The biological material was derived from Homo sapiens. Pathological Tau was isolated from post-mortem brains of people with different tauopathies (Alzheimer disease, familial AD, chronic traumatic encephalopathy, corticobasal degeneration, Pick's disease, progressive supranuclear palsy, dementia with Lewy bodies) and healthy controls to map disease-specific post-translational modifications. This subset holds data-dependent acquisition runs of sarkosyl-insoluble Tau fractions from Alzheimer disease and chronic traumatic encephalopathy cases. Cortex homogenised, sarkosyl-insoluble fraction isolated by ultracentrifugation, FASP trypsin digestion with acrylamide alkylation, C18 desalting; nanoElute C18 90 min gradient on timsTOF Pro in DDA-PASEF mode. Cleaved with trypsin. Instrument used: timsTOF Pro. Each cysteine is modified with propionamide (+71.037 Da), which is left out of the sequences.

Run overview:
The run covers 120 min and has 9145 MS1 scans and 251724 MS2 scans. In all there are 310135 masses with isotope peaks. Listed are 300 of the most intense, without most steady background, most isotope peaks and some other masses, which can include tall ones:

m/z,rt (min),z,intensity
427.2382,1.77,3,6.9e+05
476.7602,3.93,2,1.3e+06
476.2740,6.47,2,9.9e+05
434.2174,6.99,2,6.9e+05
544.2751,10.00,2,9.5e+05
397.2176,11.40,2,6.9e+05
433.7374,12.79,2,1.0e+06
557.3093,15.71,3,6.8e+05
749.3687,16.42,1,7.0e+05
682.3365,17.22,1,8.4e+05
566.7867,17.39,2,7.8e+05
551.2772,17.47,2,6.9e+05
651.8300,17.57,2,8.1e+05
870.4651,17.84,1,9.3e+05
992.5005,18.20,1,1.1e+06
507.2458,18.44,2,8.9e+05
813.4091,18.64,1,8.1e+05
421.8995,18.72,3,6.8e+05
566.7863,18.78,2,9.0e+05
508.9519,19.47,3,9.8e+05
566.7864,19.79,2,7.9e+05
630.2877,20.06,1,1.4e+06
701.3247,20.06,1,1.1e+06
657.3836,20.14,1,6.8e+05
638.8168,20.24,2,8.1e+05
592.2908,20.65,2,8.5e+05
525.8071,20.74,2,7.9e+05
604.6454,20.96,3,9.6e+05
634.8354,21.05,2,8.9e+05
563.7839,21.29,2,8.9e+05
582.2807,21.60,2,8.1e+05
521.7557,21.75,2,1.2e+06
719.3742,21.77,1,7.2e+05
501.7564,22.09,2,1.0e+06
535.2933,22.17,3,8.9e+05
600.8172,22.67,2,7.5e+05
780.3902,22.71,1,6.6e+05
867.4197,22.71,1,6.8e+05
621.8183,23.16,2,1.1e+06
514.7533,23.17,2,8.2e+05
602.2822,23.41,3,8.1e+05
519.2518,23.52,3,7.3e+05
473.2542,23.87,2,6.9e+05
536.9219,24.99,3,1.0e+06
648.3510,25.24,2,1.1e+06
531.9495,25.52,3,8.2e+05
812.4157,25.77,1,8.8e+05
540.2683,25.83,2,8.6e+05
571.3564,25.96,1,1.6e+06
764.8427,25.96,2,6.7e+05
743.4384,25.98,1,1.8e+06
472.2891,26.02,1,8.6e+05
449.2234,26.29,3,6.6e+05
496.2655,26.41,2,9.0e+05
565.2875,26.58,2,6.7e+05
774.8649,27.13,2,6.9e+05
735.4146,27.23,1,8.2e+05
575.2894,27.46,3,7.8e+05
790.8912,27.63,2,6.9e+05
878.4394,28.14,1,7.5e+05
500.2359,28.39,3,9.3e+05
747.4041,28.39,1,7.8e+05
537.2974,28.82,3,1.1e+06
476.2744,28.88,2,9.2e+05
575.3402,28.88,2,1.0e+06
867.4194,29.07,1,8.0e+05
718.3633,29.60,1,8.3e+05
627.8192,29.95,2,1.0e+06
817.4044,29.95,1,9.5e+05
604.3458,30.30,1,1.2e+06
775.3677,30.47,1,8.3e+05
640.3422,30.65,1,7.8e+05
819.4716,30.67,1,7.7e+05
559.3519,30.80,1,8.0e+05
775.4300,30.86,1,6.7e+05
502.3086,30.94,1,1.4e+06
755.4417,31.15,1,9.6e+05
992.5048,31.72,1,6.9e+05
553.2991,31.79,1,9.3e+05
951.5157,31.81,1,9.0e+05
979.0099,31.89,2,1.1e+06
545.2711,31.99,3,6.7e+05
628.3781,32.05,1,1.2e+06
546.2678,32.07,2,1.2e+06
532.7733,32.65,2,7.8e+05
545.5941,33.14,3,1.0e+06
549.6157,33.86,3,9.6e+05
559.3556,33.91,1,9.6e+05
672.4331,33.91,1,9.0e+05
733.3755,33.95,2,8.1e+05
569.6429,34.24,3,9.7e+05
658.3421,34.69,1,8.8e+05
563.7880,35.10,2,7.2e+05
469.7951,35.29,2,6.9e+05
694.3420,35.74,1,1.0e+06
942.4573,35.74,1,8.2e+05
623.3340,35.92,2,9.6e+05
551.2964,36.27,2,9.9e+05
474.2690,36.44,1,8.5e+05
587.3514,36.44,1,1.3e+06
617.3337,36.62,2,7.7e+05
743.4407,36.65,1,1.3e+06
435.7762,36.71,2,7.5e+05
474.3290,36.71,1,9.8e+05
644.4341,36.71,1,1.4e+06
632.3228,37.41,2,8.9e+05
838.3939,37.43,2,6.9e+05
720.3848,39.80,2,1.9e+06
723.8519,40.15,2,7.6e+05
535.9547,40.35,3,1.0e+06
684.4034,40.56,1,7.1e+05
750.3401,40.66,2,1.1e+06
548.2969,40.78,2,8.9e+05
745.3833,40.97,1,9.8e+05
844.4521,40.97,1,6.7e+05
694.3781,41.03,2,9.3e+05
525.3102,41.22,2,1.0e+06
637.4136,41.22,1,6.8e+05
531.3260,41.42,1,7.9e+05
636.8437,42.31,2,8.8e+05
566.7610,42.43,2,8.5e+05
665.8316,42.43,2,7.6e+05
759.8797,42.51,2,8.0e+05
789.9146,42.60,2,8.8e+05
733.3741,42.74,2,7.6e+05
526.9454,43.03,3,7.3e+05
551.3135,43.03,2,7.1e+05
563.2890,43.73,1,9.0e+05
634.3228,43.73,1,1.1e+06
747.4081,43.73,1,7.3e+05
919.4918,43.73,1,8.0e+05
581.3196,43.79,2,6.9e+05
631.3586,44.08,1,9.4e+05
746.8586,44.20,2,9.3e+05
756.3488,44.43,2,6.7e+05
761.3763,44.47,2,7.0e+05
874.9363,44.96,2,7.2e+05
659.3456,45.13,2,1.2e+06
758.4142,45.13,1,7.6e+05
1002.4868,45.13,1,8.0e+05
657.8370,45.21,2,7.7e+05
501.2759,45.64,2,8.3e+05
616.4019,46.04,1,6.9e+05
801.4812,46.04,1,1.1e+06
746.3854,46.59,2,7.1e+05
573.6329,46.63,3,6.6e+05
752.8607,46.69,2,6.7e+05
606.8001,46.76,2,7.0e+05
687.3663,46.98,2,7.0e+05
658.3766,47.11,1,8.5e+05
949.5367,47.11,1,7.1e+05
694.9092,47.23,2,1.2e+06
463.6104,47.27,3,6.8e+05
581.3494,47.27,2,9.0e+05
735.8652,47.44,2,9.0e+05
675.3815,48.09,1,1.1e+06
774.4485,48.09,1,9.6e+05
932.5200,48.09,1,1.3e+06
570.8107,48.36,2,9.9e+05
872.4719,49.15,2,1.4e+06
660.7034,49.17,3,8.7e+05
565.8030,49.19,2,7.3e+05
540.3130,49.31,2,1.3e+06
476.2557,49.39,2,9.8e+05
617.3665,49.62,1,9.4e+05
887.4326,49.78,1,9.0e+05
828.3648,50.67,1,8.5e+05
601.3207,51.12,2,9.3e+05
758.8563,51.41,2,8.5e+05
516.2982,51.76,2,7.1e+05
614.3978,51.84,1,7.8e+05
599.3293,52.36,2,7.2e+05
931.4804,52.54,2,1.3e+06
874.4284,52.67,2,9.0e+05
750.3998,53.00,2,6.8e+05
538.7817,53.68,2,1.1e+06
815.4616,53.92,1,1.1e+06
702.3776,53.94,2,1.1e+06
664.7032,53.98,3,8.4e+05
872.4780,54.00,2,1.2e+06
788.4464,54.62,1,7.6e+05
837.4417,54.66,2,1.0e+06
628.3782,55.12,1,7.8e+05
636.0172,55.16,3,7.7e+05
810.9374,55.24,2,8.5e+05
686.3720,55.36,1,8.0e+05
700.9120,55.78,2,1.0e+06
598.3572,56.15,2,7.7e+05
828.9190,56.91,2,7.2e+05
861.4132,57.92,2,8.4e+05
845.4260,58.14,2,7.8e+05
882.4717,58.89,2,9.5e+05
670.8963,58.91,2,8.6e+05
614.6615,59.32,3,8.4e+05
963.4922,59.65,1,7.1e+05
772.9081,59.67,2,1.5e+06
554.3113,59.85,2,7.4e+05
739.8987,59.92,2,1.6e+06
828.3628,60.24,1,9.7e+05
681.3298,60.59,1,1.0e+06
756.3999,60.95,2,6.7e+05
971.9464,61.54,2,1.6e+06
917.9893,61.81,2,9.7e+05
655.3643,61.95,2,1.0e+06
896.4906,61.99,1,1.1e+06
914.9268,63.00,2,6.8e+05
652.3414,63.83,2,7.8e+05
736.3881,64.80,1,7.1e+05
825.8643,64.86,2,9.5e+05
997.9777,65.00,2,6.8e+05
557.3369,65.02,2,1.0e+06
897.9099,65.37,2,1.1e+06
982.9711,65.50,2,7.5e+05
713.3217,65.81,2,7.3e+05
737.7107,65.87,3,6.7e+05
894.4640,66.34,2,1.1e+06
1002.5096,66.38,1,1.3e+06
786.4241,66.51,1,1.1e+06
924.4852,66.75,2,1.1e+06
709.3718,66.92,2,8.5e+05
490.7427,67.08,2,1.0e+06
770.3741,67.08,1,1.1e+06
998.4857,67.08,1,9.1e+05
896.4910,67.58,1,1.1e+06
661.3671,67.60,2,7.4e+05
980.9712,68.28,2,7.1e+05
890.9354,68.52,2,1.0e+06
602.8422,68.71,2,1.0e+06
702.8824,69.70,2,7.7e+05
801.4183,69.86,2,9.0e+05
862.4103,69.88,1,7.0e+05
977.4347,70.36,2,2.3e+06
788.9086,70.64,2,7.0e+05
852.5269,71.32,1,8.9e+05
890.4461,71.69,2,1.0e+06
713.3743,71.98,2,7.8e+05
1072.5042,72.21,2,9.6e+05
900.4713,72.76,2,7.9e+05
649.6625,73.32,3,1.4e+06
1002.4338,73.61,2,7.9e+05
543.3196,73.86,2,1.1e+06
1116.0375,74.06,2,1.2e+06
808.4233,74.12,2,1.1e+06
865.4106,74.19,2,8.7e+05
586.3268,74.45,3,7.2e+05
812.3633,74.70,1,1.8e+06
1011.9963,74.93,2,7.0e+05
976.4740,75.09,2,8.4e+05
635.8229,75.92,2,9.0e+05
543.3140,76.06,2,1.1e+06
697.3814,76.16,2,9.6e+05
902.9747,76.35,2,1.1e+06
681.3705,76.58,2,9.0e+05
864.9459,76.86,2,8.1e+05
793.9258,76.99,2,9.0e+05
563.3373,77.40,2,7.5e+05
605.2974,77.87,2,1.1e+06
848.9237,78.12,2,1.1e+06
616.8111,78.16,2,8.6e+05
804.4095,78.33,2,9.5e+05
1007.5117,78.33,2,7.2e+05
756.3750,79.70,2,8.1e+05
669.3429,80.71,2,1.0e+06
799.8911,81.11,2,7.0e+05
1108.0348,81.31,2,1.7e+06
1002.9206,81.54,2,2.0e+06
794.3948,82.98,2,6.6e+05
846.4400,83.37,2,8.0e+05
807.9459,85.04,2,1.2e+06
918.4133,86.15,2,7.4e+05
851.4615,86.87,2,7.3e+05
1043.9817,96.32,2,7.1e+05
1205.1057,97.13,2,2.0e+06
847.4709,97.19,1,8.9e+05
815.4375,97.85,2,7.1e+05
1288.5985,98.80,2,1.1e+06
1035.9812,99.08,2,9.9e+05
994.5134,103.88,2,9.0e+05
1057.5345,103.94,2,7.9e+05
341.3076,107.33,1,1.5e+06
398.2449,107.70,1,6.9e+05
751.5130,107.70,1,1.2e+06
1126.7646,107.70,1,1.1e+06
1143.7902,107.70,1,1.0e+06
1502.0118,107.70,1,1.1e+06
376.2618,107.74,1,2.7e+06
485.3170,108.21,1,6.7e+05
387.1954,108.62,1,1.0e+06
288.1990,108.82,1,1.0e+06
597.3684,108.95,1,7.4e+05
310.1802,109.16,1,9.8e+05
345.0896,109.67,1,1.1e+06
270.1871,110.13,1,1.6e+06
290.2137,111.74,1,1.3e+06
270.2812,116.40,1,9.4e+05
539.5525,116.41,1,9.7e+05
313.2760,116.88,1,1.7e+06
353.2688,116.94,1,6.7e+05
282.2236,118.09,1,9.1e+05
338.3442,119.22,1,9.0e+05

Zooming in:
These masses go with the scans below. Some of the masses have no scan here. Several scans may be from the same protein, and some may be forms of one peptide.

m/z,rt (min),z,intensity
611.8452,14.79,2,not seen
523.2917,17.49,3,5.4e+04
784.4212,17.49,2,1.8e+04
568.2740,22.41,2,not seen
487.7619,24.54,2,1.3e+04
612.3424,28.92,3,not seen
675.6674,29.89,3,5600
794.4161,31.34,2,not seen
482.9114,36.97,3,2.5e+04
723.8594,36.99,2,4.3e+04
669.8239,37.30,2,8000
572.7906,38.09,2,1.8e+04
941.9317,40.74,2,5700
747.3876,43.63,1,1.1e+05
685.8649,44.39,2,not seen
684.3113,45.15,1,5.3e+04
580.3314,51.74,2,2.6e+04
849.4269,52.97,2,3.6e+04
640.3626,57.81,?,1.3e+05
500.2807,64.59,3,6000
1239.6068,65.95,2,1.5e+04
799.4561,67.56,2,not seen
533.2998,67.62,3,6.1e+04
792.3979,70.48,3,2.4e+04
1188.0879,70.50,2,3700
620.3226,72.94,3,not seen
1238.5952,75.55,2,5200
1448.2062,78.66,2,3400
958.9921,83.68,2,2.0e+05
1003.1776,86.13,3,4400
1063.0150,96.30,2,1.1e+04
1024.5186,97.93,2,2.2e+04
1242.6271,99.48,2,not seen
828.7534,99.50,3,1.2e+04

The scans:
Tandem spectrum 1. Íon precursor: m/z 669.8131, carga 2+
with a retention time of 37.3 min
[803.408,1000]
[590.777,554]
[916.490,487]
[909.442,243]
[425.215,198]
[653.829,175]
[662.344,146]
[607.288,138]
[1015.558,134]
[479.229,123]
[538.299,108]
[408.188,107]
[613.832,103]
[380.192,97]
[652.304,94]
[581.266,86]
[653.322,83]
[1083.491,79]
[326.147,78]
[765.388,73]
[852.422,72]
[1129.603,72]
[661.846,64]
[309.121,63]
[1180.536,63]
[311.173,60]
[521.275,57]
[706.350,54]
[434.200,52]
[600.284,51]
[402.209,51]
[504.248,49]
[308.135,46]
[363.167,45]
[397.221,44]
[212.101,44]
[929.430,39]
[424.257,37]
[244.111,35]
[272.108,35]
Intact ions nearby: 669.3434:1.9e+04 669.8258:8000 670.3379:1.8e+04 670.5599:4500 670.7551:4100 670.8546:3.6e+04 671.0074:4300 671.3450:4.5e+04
Identified fragments:
y(4) 434.200
y(5) +F 581.266
y(6) +A 652.304
y(7) +L 765.388
y(8) +S 852.422
y(9) +G 909.442
y(10) +C 1083.491
y(11) +P 1180.536
y(11)^2 590.777
internal AFSG 363.167
internal PCGSLA 600.284
Peptide: SAPCGSLAFSGDR
Certainty: 0.99
Protein: Microtubule-associated protein 1A (MAP1A, P78559)

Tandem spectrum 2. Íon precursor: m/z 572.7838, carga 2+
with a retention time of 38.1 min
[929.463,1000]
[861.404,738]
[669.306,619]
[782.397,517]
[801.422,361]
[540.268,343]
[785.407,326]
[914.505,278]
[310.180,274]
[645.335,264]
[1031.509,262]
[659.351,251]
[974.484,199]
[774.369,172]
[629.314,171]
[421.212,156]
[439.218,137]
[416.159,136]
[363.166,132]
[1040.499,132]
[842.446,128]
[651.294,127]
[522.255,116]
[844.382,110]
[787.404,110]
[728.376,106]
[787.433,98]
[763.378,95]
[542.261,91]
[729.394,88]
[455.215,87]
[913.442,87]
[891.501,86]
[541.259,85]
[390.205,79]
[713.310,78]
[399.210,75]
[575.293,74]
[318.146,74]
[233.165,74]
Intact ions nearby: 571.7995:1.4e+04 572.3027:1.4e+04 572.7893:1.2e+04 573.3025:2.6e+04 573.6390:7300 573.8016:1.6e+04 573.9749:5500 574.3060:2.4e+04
Identified fragments:
y(2) +YK 310.180
y(3) +E 439.218
y(4) +T 540.268
y(5) +E 669.306
y(6) +L 782.397
y(7) +F 929.463
b(3) +SQF 363.166
y(3)-H2O 421.212
y(4)-H2O 522.255
y(5)-H2O 651.294
y(8)-NH3 1040.499
internal FLE 390.205
Peptide: SQFLETEYK
Certainty: 0.99
Protein: Glycogen phosphorylase, liver form (PYGL, P06737)

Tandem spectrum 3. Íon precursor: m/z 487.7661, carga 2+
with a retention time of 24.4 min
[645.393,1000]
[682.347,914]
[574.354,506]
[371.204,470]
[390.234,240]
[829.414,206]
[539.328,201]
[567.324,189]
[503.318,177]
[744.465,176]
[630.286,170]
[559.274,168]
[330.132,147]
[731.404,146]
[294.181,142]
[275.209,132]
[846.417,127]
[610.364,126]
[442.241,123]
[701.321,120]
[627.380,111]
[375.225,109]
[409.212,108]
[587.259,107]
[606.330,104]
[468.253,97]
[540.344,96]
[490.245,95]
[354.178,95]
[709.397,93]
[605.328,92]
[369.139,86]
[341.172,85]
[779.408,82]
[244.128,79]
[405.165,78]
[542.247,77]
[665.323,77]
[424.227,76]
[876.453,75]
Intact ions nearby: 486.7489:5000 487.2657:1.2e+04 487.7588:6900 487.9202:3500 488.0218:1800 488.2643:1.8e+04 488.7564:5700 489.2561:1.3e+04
Identified fragments:
y(2) +KK 275.209
y(3) +D 390.234
y(4) +L 503.318
y(5) +A 574.354
y(6) +A 645.393
y(7) +V 744.465
b(3) +DDV 330.132
y(6)-H2O 627.380
Peptide: DDVAALDKK
Certainty: 0.99
Protein: Glycogen phosphorylase, liver form (PYGL, P06737)

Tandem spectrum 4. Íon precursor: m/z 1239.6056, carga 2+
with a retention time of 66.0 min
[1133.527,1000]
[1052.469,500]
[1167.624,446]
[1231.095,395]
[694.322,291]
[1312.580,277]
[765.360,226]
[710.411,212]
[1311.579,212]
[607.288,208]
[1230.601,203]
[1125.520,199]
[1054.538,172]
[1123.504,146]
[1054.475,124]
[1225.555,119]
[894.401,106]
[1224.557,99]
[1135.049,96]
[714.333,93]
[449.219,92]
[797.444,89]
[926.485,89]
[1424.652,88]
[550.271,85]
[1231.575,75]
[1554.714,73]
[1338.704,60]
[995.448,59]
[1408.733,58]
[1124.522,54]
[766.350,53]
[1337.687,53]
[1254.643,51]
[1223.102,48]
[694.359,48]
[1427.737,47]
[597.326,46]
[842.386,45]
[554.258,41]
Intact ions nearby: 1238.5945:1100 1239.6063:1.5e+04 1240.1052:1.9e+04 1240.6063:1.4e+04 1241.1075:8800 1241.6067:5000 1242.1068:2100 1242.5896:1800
Identified fragments:
y(4) 449.219
y(5) +T 550.271
y(6) +G 607.288
y(7) +S 694.322
y(8) +A 765.360
y(9) +E 894.401
y(10) +T 995.448
y(11) +G 1052.469
y(12) +A 1123.504
y(13) +T 1224.557
y(14) +S 1311.579
y(15) +I 1424.652
y(23)^2 1133.527
b(6) 597.326
b(7) +L 710.411
b(8) +S 797.444
b(9) +E 926.485
b(10) +Q 1054.538
b(11) +I 1167.624
b(12) +S 1254.643
y(23)-H2O^2 1124.522
b(13)-H2O 1337.687
b(14)-H2O 1408.733
precursor-H2O^2 1230.601
precursor-NH3^2 1231.095
y(13) iso1 1225.555
y(14) iso1 1312.580
Peptide: VIPATDLSEQISTAGTEASGTGNMK
Certainty: 0.99
Protein: Glycogen phosphorylase, liver form (PYGL, P06737)

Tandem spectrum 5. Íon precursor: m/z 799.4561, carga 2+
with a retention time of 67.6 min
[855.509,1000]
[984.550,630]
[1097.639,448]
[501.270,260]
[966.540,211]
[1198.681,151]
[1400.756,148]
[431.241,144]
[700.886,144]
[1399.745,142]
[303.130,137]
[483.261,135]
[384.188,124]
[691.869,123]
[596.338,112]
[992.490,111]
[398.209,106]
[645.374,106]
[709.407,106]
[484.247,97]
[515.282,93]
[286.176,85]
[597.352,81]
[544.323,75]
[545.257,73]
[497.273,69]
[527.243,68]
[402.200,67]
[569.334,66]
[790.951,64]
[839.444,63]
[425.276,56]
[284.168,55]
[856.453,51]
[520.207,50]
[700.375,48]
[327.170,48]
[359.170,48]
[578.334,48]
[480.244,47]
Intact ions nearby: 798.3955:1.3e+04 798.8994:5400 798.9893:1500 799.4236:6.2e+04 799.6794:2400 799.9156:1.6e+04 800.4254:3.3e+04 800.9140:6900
Identified fragments:
y(2) +HK 284.168
y(3) +F 431.241
y(4) +L 544.323
y(5) +T 645.374
y(7) +PL 855.509
y(8) +E 984.550
y(9) +I 1097.639
y(10) +T 1198.681
y(12) +SN 1399.745
y(12)^2 700.375
b(3) +VVS 286.176
b(5) +NT 501.270
y(8)-H2O 966.540
y(12)-NH3^2 691.869
b(5)-H2O 483.261
b(5)-NH3 484.247
b(6)-H2O 596.338
precursor-NH3^2 790.951
internal SNT 303.130
internal VSNT 402.200
internal PLTL 425.276
internal PLTLFH 709.407
y(12) iso1 1400.756
Peptide: VVSNTIEPLTLFHK
Certainty: 0.99
Protein: Microtubule-associated protein 1A (MAP1A, P78559)

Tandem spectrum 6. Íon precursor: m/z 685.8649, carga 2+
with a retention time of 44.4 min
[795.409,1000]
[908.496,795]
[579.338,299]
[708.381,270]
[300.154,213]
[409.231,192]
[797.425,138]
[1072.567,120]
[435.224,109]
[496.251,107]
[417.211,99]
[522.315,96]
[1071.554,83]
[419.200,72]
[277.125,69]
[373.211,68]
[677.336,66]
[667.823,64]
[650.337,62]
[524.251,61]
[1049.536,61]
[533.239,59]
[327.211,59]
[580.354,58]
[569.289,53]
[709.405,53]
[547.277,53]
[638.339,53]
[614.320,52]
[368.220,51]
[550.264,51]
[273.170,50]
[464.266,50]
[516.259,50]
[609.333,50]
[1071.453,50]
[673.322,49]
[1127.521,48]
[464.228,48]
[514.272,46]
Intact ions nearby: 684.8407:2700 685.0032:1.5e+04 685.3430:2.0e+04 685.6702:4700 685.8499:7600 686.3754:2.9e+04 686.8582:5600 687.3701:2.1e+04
Identified fragments:
y(3) +HPR 409.231
y(4) +L 522.315
y(5) +G 579.338
y(6) +E 708.381
y(7) +S 795.409
y(8) +I 908.496
y(9) +Y 1071.554
y(11)^2 +DL 650.337
b(3) +ADL 300.154
precursor-NH3^2 677.336
Peptide: ADLYISEGLHPR
Certainty: 0.99
Protein: T-complex protein 1 subunit zeta (CCT6A, P40227) (or a close relative)

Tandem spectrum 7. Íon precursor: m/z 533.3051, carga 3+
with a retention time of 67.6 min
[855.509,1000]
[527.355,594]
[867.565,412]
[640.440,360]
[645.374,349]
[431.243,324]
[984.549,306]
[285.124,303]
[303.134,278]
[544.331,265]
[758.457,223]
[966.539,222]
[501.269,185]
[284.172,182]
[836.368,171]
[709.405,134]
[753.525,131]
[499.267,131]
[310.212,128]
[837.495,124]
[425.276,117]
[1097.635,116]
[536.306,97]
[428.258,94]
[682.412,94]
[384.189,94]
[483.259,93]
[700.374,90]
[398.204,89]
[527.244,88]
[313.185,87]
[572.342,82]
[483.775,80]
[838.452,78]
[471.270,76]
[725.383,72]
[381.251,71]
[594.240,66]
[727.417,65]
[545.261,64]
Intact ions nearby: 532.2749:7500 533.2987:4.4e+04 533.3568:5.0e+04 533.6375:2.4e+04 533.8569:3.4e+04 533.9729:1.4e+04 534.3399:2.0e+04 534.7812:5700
Same neutral mass as scan 5, in a different charge state and at about the same time. The peaks in common include that scan's y(2), y(3), y(4), y(5), y(7), y(8), y(9) and y(12)^2.
Identified fragments:
y(2) +HK 284.172
y(3) +F 431.243
y(4) +L 544.331
y(5) +T 645.374
y(6) +L 758.457
y(7) +P 855.509
y(7)^2 428.258
y(8) +E 984.549
y(9) +I 1097.635
y(12)^2 +SNT 700.374
b(5) 501.269
y(7)-H2O 837.495
y(8)-H2O 966.539
y(8)-H2O^2 483.775
b(5)-H2O 483.259
b(7)-H2O 725.383
internal PLTL 425.276
internal TLFH 499.267
internal PLTLF 572.342
internal PLTLFH 709.405
Peptide: VVSNTIEPLTLFHK
Certainty: 0.99
Protein: Microtubule-associated protein 1A (MAP1A, P78559)
Probably mixed in: VVNIIPVIAK, charge 2, m/z 533.36; its peaks: b(3) 313.185, y(5) 527.355, y(6) 640.440, y(7) 753.525, y(8) 867.565

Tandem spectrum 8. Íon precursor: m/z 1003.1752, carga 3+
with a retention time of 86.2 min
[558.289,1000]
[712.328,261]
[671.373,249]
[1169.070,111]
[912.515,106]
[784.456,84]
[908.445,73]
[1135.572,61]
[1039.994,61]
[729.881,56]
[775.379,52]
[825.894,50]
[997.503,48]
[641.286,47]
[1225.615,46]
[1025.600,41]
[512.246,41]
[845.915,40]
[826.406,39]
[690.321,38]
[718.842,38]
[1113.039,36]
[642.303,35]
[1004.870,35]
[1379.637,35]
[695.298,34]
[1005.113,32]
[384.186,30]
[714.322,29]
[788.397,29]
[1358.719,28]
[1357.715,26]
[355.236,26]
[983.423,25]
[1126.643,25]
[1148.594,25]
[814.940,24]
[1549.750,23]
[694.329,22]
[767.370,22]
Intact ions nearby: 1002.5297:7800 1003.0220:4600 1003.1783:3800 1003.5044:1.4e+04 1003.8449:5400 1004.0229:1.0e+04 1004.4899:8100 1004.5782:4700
Identified fragments:
y(5) 558.289
y(6) +L 671.373
y(7) +L 784.456
y(8) +Q 912.515
y(9) +I 1025.600
y(10) +T 1126.643
y(12) +GC 1357.715
y(13)^2 +T 729.881
y(15)^2 +GL 814.940
y(21)^2 1148.594
b(4) 384.186
b(5) +Q 512.246
b(6) +E 641.286
b(7) +A 712.328
b(9) +PV 908.445
b(11) +NI 1135.572
b(13) +DE 1379.637
b(15) +GL 1549.750
b(7)-NH3 695.298
precursor-NH3^3 997.503
internal IQL 355.236
y(12) iso1 1358.719
Peptide: SPQAQEAPVNIDEGLTGCTIQLLPAQDK
Certainty: 0.99
Protein: Microtubule-associated protein 1A (MAP1A, P78559)

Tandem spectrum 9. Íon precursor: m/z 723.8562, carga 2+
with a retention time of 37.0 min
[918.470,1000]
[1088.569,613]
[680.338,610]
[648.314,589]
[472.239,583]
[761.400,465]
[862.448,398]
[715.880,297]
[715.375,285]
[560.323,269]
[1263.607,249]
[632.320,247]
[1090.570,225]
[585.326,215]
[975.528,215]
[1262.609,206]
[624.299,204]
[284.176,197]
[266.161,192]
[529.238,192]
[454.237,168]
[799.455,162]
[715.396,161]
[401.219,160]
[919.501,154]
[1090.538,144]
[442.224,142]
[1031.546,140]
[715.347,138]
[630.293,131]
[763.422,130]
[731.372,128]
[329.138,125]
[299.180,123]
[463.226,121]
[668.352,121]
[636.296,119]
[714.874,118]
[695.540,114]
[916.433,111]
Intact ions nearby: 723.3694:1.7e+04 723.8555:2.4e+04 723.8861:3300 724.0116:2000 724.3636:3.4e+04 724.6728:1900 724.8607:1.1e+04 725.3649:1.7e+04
Identified fragments:
y(2) +HK 284.176
y(4) +YL 560.323
y(7) +TEQ 918.470
y(8) +L 1031.546
y(9) +G 1088.569
y(10) +C 1262.609
y(11)^2 +P 680.338
b(5) 529.238
b(6) +T 630.293
y(2)-H2O 266.161
precursor-NH3^2 715.347
internal LTEQ 472.239
y(10) iso1 1263.607
Peptide: SPCGLTEQYLHK
Certainty: 0.99
Protein: Microtubule-associated protein 1A (MAP1A, P78559)

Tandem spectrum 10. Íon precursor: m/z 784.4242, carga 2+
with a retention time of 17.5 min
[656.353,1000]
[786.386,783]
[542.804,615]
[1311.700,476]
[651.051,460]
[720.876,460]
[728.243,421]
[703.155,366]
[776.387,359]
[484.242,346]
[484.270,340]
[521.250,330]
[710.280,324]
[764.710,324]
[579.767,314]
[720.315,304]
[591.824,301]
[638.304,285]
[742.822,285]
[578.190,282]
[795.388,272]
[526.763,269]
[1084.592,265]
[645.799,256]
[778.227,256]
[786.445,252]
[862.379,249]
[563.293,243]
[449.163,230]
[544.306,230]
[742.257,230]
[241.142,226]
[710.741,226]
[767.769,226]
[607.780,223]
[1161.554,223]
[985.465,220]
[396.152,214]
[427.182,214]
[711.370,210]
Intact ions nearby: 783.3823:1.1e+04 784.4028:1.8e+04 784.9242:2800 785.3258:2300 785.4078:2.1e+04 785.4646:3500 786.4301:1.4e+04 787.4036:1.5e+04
Identified fragments:
y(9) 1084.592
y(9)^2 542.804
b(4) 484.242
b(9)^2 526.763
b(12)^2 +LQQ 711.370
b(5)-H2O 563.293
Peptide: KEPEPKDEVLQQK
Certainty: 0.90
Protein: Microtubule-associated protein 1A (MAP1A, P78559)

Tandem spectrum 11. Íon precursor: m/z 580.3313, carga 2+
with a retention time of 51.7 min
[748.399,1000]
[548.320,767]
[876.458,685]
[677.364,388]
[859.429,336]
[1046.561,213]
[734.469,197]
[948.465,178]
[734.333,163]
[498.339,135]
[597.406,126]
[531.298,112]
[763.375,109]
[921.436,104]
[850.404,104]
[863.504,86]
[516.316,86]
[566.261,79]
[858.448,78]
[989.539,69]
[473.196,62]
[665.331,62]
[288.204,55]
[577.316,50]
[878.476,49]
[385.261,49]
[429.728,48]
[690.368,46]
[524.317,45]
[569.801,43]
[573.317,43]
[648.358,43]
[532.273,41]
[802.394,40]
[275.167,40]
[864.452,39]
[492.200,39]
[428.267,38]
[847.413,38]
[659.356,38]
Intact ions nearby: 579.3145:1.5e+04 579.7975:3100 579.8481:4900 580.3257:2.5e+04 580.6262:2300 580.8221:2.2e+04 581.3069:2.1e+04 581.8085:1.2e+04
Identified fragments:
y(4) 548.320
y(5) +E 677.364
y(6) +A 748.399
y(7) +Q 876.458
y(8) +I 989.539
y(9) +G 1046.561
y(4)-NH3 531.298
y(5)-H2O 659.356
y(7)-H2O 858.448
y(7)-NH3 859.429
y(7)-H2O^2 429.728
Peptide: LGIQAEPLYR
Certainty: 0.99
Protein: Microtubule-associated protein 1A (MAP1A, P78559)

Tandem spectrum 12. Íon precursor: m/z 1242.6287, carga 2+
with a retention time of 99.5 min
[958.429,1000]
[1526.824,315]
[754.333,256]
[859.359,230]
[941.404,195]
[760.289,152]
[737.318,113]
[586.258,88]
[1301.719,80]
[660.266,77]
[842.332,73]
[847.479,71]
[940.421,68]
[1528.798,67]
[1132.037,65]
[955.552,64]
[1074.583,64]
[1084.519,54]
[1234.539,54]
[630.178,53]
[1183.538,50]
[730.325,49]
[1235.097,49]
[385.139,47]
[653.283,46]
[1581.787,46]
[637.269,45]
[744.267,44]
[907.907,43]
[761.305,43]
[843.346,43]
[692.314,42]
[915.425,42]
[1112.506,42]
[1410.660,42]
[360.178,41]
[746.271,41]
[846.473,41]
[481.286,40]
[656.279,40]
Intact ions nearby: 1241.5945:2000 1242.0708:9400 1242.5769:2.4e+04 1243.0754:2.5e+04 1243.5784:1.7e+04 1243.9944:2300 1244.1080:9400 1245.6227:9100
Identified fragments:
y(8) 846.473
y(10) +EV 1074.583
y(13) +GAV 1301.719
y(16) +PGA 1526.824
b(7) 760.289
b(8) +V 859.359
b(9) +V 958.429
b(11) +PG 1112.506
b(12) +A 1183.538
b(15) +GAV 1410.660
b(8)-NH3 842.332
b(9)-H2O 940.421
b(9)-NH3 941.404
Peptide: NAIDDGCVVPGAGAVEVAMAEALIK
Certainty: 0.90
Protein: T-complex protein 1 subunit zeta (CCT6A, P40227)

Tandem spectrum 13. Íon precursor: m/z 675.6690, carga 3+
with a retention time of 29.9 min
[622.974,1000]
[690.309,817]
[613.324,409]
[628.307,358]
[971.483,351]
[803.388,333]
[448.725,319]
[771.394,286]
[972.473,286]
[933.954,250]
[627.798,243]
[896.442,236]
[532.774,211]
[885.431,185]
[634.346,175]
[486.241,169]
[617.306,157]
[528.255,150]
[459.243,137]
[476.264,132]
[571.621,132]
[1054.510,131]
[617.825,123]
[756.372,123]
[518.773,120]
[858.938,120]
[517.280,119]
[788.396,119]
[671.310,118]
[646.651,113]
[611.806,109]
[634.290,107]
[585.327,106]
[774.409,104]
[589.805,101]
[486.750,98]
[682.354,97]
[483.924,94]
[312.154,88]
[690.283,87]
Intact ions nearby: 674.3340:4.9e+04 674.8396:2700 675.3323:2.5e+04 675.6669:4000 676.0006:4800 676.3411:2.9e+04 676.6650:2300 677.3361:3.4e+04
Identified fragments:
y(6) 690.309
y(7) +L 803.388
y(9) +PA 971.483
y(9)^2 486.241
y(12)^2 +PGE 627.798
y(15)^2 +ALH 788.396
y(17)^2 +GH 885.431
y(18)^2 +P 933.954
y(18)^3 622.974
b(8) 771.394
b(11) +PGE 1054.510
b(13)^2 +PA 611.806
internal PGHAL 476.264
internal PGHALH 613.324
Peptide: SAPGHALHPGEPALGEAEER
Certainty: 0.90
Protein: Microtubule-associated protein 1A (MAP1A, P78559)

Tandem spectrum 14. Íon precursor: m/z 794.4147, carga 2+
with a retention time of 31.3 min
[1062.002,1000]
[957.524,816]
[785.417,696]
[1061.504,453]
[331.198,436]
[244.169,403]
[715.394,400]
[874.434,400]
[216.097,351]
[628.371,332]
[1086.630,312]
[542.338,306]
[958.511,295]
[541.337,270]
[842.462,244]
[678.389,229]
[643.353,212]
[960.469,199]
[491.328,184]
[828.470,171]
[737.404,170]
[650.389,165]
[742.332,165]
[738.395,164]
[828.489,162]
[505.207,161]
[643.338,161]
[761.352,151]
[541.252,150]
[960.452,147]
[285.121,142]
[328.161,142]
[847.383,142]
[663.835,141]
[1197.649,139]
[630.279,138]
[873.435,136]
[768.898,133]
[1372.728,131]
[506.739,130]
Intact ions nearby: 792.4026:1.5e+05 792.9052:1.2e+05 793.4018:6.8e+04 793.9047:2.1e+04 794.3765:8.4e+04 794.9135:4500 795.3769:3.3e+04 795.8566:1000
Identified fragments:
y(2) +PK 244.169
y(3) +S 331.198
y(5) +PI 541.337
y(6) +S 628.371
y(7) +S 715.394
y(8) +L 828.489
y(9) +E 957.524
y(12)^2 +AEK 643.353
y(13) +S 1372.728
y(14)^2 +T 737.404
b(2) +NT 216.097
b(8) 873.435
b(9) +S 960.469
y(11)-NH3 1197.649
b(3)-H2O 285.121
b(7)-H2O 742.332
b(13)-H2O^2 663.835
precursor-H2O^2 785.417
Peptide: NTSAEKELSSPISPK
Certainty: 0.99
Protein: Microtubule-associated protein 1A (MAP1A, P78559)

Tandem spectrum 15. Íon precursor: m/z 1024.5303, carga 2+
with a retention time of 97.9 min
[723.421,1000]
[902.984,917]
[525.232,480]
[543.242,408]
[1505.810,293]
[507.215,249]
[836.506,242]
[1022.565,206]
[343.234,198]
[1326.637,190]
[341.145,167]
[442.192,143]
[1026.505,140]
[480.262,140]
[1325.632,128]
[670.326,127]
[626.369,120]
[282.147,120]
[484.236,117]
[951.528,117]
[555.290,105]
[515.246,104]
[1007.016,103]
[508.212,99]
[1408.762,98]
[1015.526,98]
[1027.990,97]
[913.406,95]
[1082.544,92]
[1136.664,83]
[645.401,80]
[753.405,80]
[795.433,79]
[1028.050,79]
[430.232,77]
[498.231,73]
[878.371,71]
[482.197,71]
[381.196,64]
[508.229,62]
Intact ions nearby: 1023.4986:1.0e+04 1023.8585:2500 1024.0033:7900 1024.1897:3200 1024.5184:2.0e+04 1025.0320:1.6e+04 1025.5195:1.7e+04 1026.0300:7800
Identified fragments:
y(3) +VPK 343.234
y(5) +PW 626.369
y(6) +P 723.421
y(7) +I 836.506
y(8) +D 951.528
y(9) +A 1022.565
y(12) +SWL 1408.762
y(13) +P 1505.810
y(13)^2 753.405
y(16)^2 +PTT 902.984
b(3) +NEP 341.145
b(4) +T 442.192
b(5) +T 543.242
b(8) +PSW 913.406
b(12) 1325.632
y(14)-NH3^2 795.433
b(5)-H2O 525.232
a(5) 515.246
precursor-H2O^2 1015.526
internal PPWV 480.262
internal PTTPS 484.236
internal PSWLA 555.290
b(12) iso1 1326.637
Peptide: NEPTTPSWLADIPPWVPK
Certainty: 0.99
Protein: Microtubule-associated protein 1A (MAP1A, P78559)

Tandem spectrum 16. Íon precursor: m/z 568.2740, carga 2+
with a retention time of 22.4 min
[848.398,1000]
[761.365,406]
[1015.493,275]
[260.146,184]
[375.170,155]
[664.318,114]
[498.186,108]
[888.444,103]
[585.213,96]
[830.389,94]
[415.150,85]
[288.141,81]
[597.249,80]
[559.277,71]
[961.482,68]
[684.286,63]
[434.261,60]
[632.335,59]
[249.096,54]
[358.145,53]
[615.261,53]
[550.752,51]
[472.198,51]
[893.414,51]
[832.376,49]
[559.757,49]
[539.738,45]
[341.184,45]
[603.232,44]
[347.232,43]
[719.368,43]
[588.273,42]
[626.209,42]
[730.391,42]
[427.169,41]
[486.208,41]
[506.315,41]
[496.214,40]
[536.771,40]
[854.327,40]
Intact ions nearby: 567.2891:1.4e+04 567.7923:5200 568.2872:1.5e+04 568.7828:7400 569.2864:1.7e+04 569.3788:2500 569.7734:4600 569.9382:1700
Identified fragments:
y(3) +TVK 347.232
y(4) +S 434.261
y(6) +DD 664.318
y(7) +P 761.365
y(8) +S 848.398
y(9) +L 961.482
b(2) +CL 288.141
b(3) +S 375.170
y(8)-H2O 830.389
a(2) 260.146
precursor-NH3^2 559.757
internal SPDD 415.150
internal PDDSTV 615.261
Peptide: CLSPDDSTVK
Certainty: 0.99
Protein: Microtubule-associated protein 1A (MAP1A, P78559)

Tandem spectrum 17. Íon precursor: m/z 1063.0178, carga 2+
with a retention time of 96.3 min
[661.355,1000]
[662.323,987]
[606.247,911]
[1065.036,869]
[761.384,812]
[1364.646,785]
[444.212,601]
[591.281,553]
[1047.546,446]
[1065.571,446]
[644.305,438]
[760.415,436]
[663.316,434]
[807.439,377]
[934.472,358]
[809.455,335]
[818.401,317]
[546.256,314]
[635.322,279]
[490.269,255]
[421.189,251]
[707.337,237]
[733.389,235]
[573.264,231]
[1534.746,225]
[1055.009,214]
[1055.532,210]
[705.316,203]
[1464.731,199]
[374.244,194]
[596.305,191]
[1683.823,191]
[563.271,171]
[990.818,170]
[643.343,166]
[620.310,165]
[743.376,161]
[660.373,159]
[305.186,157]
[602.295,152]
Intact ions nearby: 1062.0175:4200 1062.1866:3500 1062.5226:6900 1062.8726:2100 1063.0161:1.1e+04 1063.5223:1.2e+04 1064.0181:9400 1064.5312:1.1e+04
Identified fragments:
y(6) 606.247
y(7) +V 705.316
y(8) +L 818.401
y(13) 1364.646
y(15) +AV 1534.746
b(5) 444.212
b(6) +F 591.281
b(7) +A 662.323
b(8) +V 761.384
b(6)-H2O 573.264
b(7)-H2O 644.305
b(8)-H2O 743.376
a(8) 733.389
Peptide: GDSALFAVN[Deamidated]GFNILVDGGSDR
Certainty: 0.60
Alternative assignments: GDSALFAVNGFN[Deamidated]ILVDGGSDR, probability 0.25
The doubt is over which residue is modified.
Protein: Microtubule-associated protein 1A (MAP1A, P78559)

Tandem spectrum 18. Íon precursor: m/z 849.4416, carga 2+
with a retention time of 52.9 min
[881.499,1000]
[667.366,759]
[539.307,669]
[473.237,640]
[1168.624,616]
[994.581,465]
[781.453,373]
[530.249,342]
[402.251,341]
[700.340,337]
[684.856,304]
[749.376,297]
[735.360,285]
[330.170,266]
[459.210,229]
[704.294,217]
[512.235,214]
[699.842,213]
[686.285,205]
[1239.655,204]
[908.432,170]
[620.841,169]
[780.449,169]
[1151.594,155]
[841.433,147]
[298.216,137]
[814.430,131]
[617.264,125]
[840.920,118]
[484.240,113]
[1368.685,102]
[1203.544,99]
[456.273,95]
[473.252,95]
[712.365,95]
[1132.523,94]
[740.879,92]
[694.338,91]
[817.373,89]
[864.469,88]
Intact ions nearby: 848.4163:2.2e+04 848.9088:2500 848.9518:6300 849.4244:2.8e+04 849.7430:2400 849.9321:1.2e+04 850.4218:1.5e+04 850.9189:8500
Identified fragments:
y(3) +LNR 402.251
y(4) +H 539.307
y(5) +Q 667.366
y(6) +L 780.449
y(7) +T 881.499
y(8) +L 994.581
y(9) +C 1168.624
y(10) +A 1239.655
y(11) +E 1368.685
y(11)^2 684.856
y(12)^2 +E 749.376
b(3) +SIE 330.170
b(4) +E 459.210
b(5) +A 530.249
b(6) +C 704.294
b(7) +L 817.373
y(7)-NH3 864.469
y(9)-NH3 1151.594
y(12)-NH3^2 740.879
b(5)-H2O 512.235
b(6)-H2O 686.285
precursor-NH3^2 840.920
Peptide: SIEEACLTLQHLNR
Certainty: 0.99
Protein: Microtubule-associated protein 1A (MAP1A, P78559)

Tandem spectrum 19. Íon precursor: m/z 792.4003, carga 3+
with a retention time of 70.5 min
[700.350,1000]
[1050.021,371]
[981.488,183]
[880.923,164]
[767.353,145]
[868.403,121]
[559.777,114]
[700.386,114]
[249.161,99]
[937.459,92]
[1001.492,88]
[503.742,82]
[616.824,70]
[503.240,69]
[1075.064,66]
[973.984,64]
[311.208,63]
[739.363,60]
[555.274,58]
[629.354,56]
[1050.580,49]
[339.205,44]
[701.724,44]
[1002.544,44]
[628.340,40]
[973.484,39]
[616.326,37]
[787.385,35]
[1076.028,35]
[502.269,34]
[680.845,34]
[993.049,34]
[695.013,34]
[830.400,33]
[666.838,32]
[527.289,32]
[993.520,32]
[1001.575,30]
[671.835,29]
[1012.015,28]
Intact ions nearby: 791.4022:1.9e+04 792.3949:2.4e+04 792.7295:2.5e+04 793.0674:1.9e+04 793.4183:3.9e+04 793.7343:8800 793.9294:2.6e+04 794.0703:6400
Identified fragments:
y(5) 555.274
y(7) +PD 767.353
y(8) +T 868.403
y(9) +L 981.488
y(11)^2 +HI 616.326
y(12)^2 +E 680.845
y(15)^2 +SPD 830.400
y(16)^2 +T 880.923
y(17)^2 +I 937.459
y(19)^2 +GA 1001.492
y(20)^2 +P 1050.021
y(20)^3 700.350
b(5) 502.269
y(12)-H2O^2 671.835
a(2) 249.161
internal LPGA 339.205
Peptide: YLPGAITSPDEHILTPDSSFSK
Certainty: 0.99
Protein: Microtubule-associated protein 1A (MAP1A, P78559)

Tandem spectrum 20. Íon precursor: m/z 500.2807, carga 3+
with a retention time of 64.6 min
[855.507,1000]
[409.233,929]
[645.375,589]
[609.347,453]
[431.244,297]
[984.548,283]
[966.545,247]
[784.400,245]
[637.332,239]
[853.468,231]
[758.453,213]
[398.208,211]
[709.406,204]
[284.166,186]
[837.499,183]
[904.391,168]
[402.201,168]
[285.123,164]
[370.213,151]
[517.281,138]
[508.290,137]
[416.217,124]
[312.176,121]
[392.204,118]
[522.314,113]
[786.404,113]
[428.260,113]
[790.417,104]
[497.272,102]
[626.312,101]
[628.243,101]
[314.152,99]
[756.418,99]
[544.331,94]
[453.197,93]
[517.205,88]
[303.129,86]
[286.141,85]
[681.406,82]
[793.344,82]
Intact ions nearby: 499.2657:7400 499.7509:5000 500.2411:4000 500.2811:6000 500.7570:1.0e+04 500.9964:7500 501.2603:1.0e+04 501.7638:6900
Compared with scan 7, the neutral mass is about 99.07 Da lighter. The peaks in common include that scan's y(2), y(3), y(4), y(5), y(6), y(7), y(7)^2 and y(8). Shifted by that mass: that scan's b(5) to 402.201 (b(4) here).
Identified fragments:
y(2) +HK 284.166
y(3) +F 431.244
y(4) +L 544.331
y(5) +T 645.375
y(6) +L 758.453
y(7) +P 855.507
y(7)^2 428.260
y(8) +E 984.548
b(4) 402.201
y(7)-H2O 837.499
y(8)-H2O 966.545
b(5)-H2O 497.272
b(6)-H2O 626.312
internal SNT-H2O 285.123
internal SNT 303.129
internal SNTI 416.217
internal PLTLFH 709.406
Peptide: VSNTIEPLTLFHK
Certainty: 0.99
Protein: Microtubule-associated protein 1A (MAP1A, P78559)

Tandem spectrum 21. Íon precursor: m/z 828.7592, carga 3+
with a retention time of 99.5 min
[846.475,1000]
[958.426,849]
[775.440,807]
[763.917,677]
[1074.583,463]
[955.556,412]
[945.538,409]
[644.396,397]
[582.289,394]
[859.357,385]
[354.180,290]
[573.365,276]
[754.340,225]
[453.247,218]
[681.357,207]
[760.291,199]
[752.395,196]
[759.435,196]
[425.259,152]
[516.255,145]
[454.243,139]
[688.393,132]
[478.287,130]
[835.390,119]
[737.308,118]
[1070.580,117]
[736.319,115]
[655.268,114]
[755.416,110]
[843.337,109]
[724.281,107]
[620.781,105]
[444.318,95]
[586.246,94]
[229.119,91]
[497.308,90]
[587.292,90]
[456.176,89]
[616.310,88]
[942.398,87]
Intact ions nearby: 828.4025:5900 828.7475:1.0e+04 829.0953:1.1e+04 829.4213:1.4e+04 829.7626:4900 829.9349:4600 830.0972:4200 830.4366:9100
Same neutral mass as scan 12, in a different charge state and at about the same time. Shared peaks include scan 12's b(7), b(8), b(9), y(8) and y(10).
Identified fragments:
y(4) 444.318
y(5) +E 573.365
y(6) +A 644.396
y(7) +M 775.440
y(8) +A 846.475
y(9) +V 945.538
y(10) +E 1074.583
y(16)^2 763.917
b(6) 586.246
b(7) +C 760.291
b(8) +V 859.357
b(9) +V 958.426
internal ID 229.119
internal PGAGA 354.180
internal PGAGAV 453.247
Peptide: NAIDDGCVVPGAGAVEVAMAEALIK
Certainty: 0.90
Protein: T-complex protein 1 subunit zeta (CCT6A, P40227)

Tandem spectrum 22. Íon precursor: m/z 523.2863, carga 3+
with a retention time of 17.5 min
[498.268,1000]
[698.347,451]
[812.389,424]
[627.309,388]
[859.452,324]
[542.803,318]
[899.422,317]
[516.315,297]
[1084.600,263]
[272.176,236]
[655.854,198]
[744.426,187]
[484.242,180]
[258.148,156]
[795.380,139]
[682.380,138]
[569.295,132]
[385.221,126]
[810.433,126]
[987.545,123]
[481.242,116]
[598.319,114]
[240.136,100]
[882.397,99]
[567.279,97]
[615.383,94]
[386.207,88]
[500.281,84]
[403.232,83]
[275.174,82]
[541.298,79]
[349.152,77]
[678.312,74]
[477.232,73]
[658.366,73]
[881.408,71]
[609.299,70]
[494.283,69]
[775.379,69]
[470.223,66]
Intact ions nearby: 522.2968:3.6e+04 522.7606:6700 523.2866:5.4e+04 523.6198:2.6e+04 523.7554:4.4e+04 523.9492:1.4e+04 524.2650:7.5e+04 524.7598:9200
Same neutral mass as scan 10, in a different charge state and at about the same time. The peaks in common include that scan's b(4), y(9) and y(9)^2.
Identified fragments:
y(2) +QK 275.174
y(3) +Q 403.232
y(4) +L 516.315
y(5) +V 615.383
y(6) +E 744.426
y(7) +D 859.452
y(8) +K 987.545
y(8)^2 494.283
y(9) +P 1084.600
y(9)^2 542.803
y(11)^2 +PE 655.854
b(2) +KE 258.148
b(4) +PE 484.242
b(8)^2 477.232
y(3)-H2O 385.221
y(3)-NH3 386.207
y(10)-H2O^2 598.319
b(2)-H2O 240.136
internal EPKD 470.223
internal PEPKD 567.279
internal PKDEV 569.295
internal PKDEVL 682.380
Peptide: KEPEPKDEVLQQK
Certainty: 0.99
Protein: Microtubule-associated protein 1A (MAP1A, P78559)

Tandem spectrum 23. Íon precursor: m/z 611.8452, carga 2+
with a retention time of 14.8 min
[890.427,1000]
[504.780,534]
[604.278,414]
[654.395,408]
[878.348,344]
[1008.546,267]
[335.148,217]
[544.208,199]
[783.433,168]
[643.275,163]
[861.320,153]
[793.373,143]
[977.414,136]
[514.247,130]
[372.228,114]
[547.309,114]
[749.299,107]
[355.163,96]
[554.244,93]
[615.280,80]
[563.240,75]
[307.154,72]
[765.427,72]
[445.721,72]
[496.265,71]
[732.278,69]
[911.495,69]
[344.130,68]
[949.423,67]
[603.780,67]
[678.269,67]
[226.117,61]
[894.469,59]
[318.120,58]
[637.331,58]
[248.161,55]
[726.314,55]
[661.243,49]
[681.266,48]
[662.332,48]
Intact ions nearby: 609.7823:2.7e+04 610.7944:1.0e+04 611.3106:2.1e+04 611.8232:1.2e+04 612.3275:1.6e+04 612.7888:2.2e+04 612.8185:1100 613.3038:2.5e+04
Identified fragments:
y(3) +PQK 372.228
y(6) +PGK 654.395
y(7) +E 783.433
y(8) +Q 911.495
y(9) +P 1008.546
y(9)^2 504.780
y(7)-H2O 765.427
y(8)-NH3 894.469
y(9)-NH3^2 496.265
internal PQE 355.163
internal PQEPGK 637.331
Peptide: TLPQEPGKPQK
Certainty: 0.99
Protein: Microtubule-associated protein 1A (MAP1A, P78559)

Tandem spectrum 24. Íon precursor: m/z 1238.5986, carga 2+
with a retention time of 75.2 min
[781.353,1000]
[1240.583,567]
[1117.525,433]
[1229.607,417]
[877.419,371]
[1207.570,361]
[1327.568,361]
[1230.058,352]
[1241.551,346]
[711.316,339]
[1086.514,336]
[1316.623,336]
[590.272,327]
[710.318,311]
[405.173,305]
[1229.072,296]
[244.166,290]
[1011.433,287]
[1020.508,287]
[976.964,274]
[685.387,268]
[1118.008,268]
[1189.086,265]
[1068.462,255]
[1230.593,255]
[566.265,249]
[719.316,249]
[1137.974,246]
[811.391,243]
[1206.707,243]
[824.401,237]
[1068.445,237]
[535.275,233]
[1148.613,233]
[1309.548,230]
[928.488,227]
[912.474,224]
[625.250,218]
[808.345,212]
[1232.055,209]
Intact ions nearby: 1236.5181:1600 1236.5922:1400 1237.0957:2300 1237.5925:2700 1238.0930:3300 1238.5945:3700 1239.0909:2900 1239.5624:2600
Identified fragments:
y(5) 566.265
y(7) +SG 710.318
y(8) +A 781.353
y(10) +TE 1011.433
y(11) +G 1068.462
y(14) +STA 1327.568
y(24)^2 1189.086
y(14)-H2O 1309.548
precursor-H2O^2 1229.607
Peptide: VIPAT[Dehydrated]DLSEQISTAGTEASGTGNM[Oxidation]K
Certainty: 0.10
Alternative assignments: VIPATDLS[Dehydrated]EQISTAGTEASGTGNM[Oxidation]K, probability 0.10; VIPATD[Dehydrated]LSEQISTAGTEASGTGNM[Oxidation]K, probability 0.10; VIPATDLSE[Dehydrated]QISTAGTEASGTGNM[Oxidation]K, probability 0.05
The doubt is over which residue is modified.
Protein: Glycogen phosphorylase, liver form (PYGL, P06737), if the peptide is right

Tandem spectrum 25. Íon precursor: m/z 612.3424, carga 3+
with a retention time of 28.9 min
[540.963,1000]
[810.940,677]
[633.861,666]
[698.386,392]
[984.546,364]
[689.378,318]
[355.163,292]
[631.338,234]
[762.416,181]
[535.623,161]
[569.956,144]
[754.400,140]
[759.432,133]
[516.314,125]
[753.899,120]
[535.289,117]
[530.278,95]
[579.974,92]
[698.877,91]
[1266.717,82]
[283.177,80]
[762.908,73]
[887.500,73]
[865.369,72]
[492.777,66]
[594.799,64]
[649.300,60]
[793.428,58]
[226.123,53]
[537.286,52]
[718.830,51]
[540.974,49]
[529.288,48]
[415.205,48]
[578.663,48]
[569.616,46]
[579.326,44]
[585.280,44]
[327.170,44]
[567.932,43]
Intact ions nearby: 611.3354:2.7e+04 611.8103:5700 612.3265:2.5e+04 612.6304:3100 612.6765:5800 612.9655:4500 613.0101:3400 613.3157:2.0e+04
Against scan 23, this peptide measures about 612.33 Da heavier. Shifted by that mass, divided by the ion's charge: that scan's y(3) to 984.546 (y(8) here), y(6) to 1266.717 (y(11) here), y(9)^2 to 810.940 (y(14)^2 here).
Identified fragments:
y(4) 516.314
y(5) +D 631.338
y(6) +K 759.432
y(7) +Q 887.500
y(8) +P 984.546
y(8)^2 492.777
y(11) +PGK 1266.717
y(11)^2 633.861
y(12)^2 +E 698.386
y(13)^2 +Q 762.416
y(14)^2 +P 810.940
y(14)^3 540.963
y(12)-H2O^2 689.378
y(13)-NH3^2 753.899
b(10)-NH3^2 530.278
internal PGK 283.177
internal PQE 355.163
y(13)-NH3^2 iso1 754.400
Peptide: TLPQEPGKPQKDEVLR
Certainty: 0.99
Protein: Microtubule-associated protein 1A (MAP1A, P78559)

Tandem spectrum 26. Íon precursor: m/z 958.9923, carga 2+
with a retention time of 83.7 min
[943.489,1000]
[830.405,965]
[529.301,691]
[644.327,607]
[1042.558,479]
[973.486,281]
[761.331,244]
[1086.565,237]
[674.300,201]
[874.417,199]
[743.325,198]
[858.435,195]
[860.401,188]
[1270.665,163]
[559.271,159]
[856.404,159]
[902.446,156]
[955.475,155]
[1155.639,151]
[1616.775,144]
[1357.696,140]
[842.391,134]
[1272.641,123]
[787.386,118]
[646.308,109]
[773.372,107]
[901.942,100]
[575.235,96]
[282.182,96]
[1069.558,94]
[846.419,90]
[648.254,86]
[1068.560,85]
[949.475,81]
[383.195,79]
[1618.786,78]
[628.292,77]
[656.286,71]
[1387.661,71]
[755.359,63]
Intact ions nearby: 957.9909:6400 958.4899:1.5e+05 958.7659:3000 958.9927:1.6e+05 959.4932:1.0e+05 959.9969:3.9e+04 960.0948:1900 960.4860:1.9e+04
Identified fragments: no ion series assigned
Peptide: unknown
Part of the spectrum fits: ISVGSDSDLVIWDPDAVK, charge 2, m/z 958.49; its peaks: y(5) 529.301, b(6) 559.271, y(6) 644.327, b(7) 646.308, b(8) 761.331, y(7) 830.405, b(9) 874.417, y(8) 943.489, b(10) 973.486, y(9) 1042.558, b(11) 1086.565, y(10) 1155.639, y(11) 1270.665, b(12) 1272.641, y(12) 1357.696, y(15) 1616.775

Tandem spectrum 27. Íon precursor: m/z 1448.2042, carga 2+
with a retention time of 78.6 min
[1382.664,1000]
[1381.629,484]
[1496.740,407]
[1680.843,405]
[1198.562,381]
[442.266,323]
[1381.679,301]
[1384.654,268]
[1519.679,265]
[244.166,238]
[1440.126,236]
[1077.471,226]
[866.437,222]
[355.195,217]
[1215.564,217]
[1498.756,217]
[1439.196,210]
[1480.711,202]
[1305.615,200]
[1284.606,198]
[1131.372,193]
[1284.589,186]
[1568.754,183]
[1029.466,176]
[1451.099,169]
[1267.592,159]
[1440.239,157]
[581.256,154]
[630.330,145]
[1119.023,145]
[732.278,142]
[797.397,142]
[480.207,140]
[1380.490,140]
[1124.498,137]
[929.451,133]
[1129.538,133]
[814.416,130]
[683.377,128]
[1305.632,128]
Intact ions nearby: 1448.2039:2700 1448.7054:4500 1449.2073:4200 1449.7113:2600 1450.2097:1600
Identified fragments:
y(2) +PK 244.166
y(4) +PT 442.266
y(12) 1284.606
y(13) +P 1381.679
y(14) +V 1480.711
y(16) +LS 1680.843
b(10) 1029.466
b(12) +SV 1215.564
y(8)-H2O 866.437
y(12)-NH3 1267.592
b(15)-H2O 1496.740
precursor-H2O^2 1439.196
Peptide: SLSPEDAESLSVLSVPSPDTANQEPTPK
Certainty: 0.90
Protein: Microtubule-associated protein 1A (MAP1A, P78559)

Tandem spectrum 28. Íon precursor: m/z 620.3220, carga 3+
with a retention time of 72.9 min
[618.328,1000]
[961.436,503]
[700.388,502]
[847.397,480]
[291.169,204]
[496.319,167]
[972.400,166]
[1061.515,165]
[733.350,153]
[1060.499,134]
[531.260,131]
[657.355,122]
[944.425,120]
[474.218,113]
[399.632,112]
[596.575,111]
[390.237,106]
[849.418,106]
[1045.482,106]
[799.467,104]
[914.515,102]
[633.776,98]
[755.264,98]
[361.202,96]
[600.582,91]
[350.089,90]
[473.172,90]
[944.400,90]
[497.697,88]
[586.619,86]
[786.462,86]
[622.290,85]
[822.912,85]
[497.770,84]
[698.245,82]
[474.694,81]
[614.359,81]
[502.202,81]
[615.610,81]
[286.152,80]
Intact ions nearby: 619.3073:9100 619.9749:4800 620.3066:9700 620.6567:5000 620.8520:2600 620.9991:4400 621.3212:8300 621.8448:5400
Identified fragments:
y(3) +GSK 291.169
y(4) +V 390.237
y(6) +PM 618.328
y(7) +D 733.350
y(8) +N 847.397
y(9) +N 961.436
y(10) +V 1060.499
b(7) 700.388
b(8) +V 799.467
y(9)-NH3 944.425
b(5)-H2O 496.319
Peptide: LITSVADVVNNDPMVGSK
Certainty: 0.90
Protein: Glycogen phosphorylase, liver form (PYGL, P06737)

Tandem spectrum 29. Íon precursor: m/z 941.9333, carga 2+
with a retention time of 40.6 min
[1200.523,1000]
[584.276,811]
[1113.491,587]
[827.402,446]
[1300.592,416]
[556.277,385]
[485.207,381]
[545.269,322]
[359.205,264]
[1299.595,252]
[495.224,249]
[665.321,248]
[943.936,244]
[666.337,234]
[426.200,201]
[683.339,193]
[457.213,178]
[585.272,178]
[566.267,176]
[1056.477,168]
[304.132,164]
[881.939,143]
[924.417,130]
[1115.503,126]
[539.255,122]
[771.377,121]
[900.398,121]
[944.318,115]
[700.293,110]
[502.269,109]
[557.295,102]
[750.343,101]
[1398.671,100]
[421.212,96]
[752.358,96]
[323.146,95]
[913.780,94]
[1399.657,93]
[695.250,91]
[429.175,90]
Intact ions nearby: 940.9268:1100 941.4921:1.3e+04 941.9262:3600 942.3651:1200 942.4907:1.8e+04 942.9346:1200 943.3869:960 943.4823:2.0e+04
Identified fragments:
y(3) +PSR 359.205
y(5) +GE 545.269
y(11) 1113.491
y(12) +S 1200.523
y(13) +V 1299.595
y(14) +V 1398.671
b(4) 485.207
b(5) +V 584.276
b(6) +V 683.339
b(8) +SG 827.402
b(10) +ND 1056.477
b(3)-H2O 304.132
b(5)-H2O 566.267
b(6)-H2O 665.321
b(7)-H2O 752.358
b(9)-NH3 924.417
a(4) 457.213
a(5) 556.277
Peptide: ASYYVVSGNDPANGEPSR
Certainty: 0.90
Protein: Microtubule-associated protein 1A (MAP1A, P78559)

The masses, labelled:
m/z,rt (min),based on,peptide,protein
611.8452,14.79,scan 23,TLPQEPGKPQK,MAP1A
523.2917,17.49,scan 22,KEPEPKDEVLQQK,MAP1A
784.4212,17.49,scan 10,KEPEPKDEVLQQK,MAP1A
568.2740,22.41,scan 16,CLSPDDSTVK,MAP1A
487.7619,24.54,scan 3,DDVAALDKK,PYGL
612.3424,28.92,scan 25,TLPQEPGKPQKDEVLR,MAP1A
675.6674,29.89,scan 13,SAPGHALHPGEPALGEAEER,MAP1A
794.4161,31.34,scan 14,NTSAEKELSSPISPK,MAP1A
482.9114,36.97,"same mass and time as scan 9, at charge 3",SPCGLTEQYLHK,MAP1A
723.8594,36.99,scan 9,SPCGLTEQYLHK,MAP1A
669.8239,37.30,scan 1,SAPCGSLAFSGDR,MAP1A
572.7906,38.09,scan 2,SQFLETEYK,PYGL
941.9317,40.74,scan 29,ASYYVVSGNDPANGEPSR,MAP1A
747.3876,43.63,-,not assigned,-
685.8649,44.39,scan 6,ADLYISEGLHPR,CCT6A (or a close relative)
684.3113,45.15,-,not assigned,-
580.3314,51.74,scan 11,LGIQAEPLYR,MAP1A
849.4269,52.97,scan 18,SIEEACLTLQHLNR,MAP1A
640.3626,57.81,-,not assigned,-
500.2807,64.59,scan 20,VSNTIEPLTLFHK,MAP1A
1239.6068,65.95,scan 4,VIPATDLSEQISTAGTEASGTGNMK,PYGL
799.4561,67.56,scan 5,VVSNTIEPLTLFHK,MAP1A
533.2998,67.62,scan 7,VVSNTIEPLTLFHK,MAP1A
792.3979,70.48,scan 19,YLPGAITSPDEHILTPDSSFSK,MAP1A
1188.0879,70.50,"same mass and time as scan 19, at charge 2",YLPGAITSPDEHILTPDSSFSK,MAP1A
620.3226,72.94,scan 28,LITSVADVVNNDPMVGSK,PYGL
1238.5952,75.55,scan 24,VIPAT[Dehydrated]DLSEQISTAGTEASGTGNM[Oxidation]K (only a guess),"PYGL, if the peptide is right"
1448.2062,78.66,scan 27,SLSPEDAESLSVLSVPSPDTANQEPTPK,MAP1A
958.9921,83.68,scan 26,not assigned,-
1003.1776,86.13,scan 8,SPQAQEAPVNIDEGLTGCTIQLLPAQDK,MAP1A
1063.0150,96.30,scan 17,GDSALFAVN[Deamidated]GFNILVDGGSDR (site uncertain),MAP1A
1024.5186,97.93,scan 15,NEPTTPSWLADIPPWVPK,MAP1A
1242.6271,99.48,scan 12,NAIDDGCVVPGAGAVEVAMAEALIK,CCT6A
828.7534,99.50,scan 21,NAIDDGCVVPGAGAVEVAMAEALIK,CCT6A

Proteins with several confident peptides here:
- Scans 1, 5, 7, 8, 9, 10, 11, 13, 14, 15, 16, 17, 18, 19, 20, 22, 23, 25, 27 and 29: 18 peptides of Microtubule-associated protein 1A (MAP1A, P78559). These scans cover residues 48-68, 155-192, 964-993, 1069-1096, 1124-1139, 1144-1183, 1304-1325, 1358-1370, 1831-1848, 2010-2024, 2188-2200 and 2717-2734 of its 2803 residues.
- Scans 2, 3, 4 and 28: 4 peptides of Glycogen phosphorylase, liver form (PYGL, P06737). These scans cover residues 547-555, 623-640, 657-681 and 717-725 of its 847 residues. Scan 24 may belong here too.
- Scans 6, 12 and 21: 2 peptides of T-complex protein 1 subunit zeta (CCT6A, P40227). These scans cover residues 106-117 and 400-424 of its 531 residues. 1 of the peptides could also come from a close relative.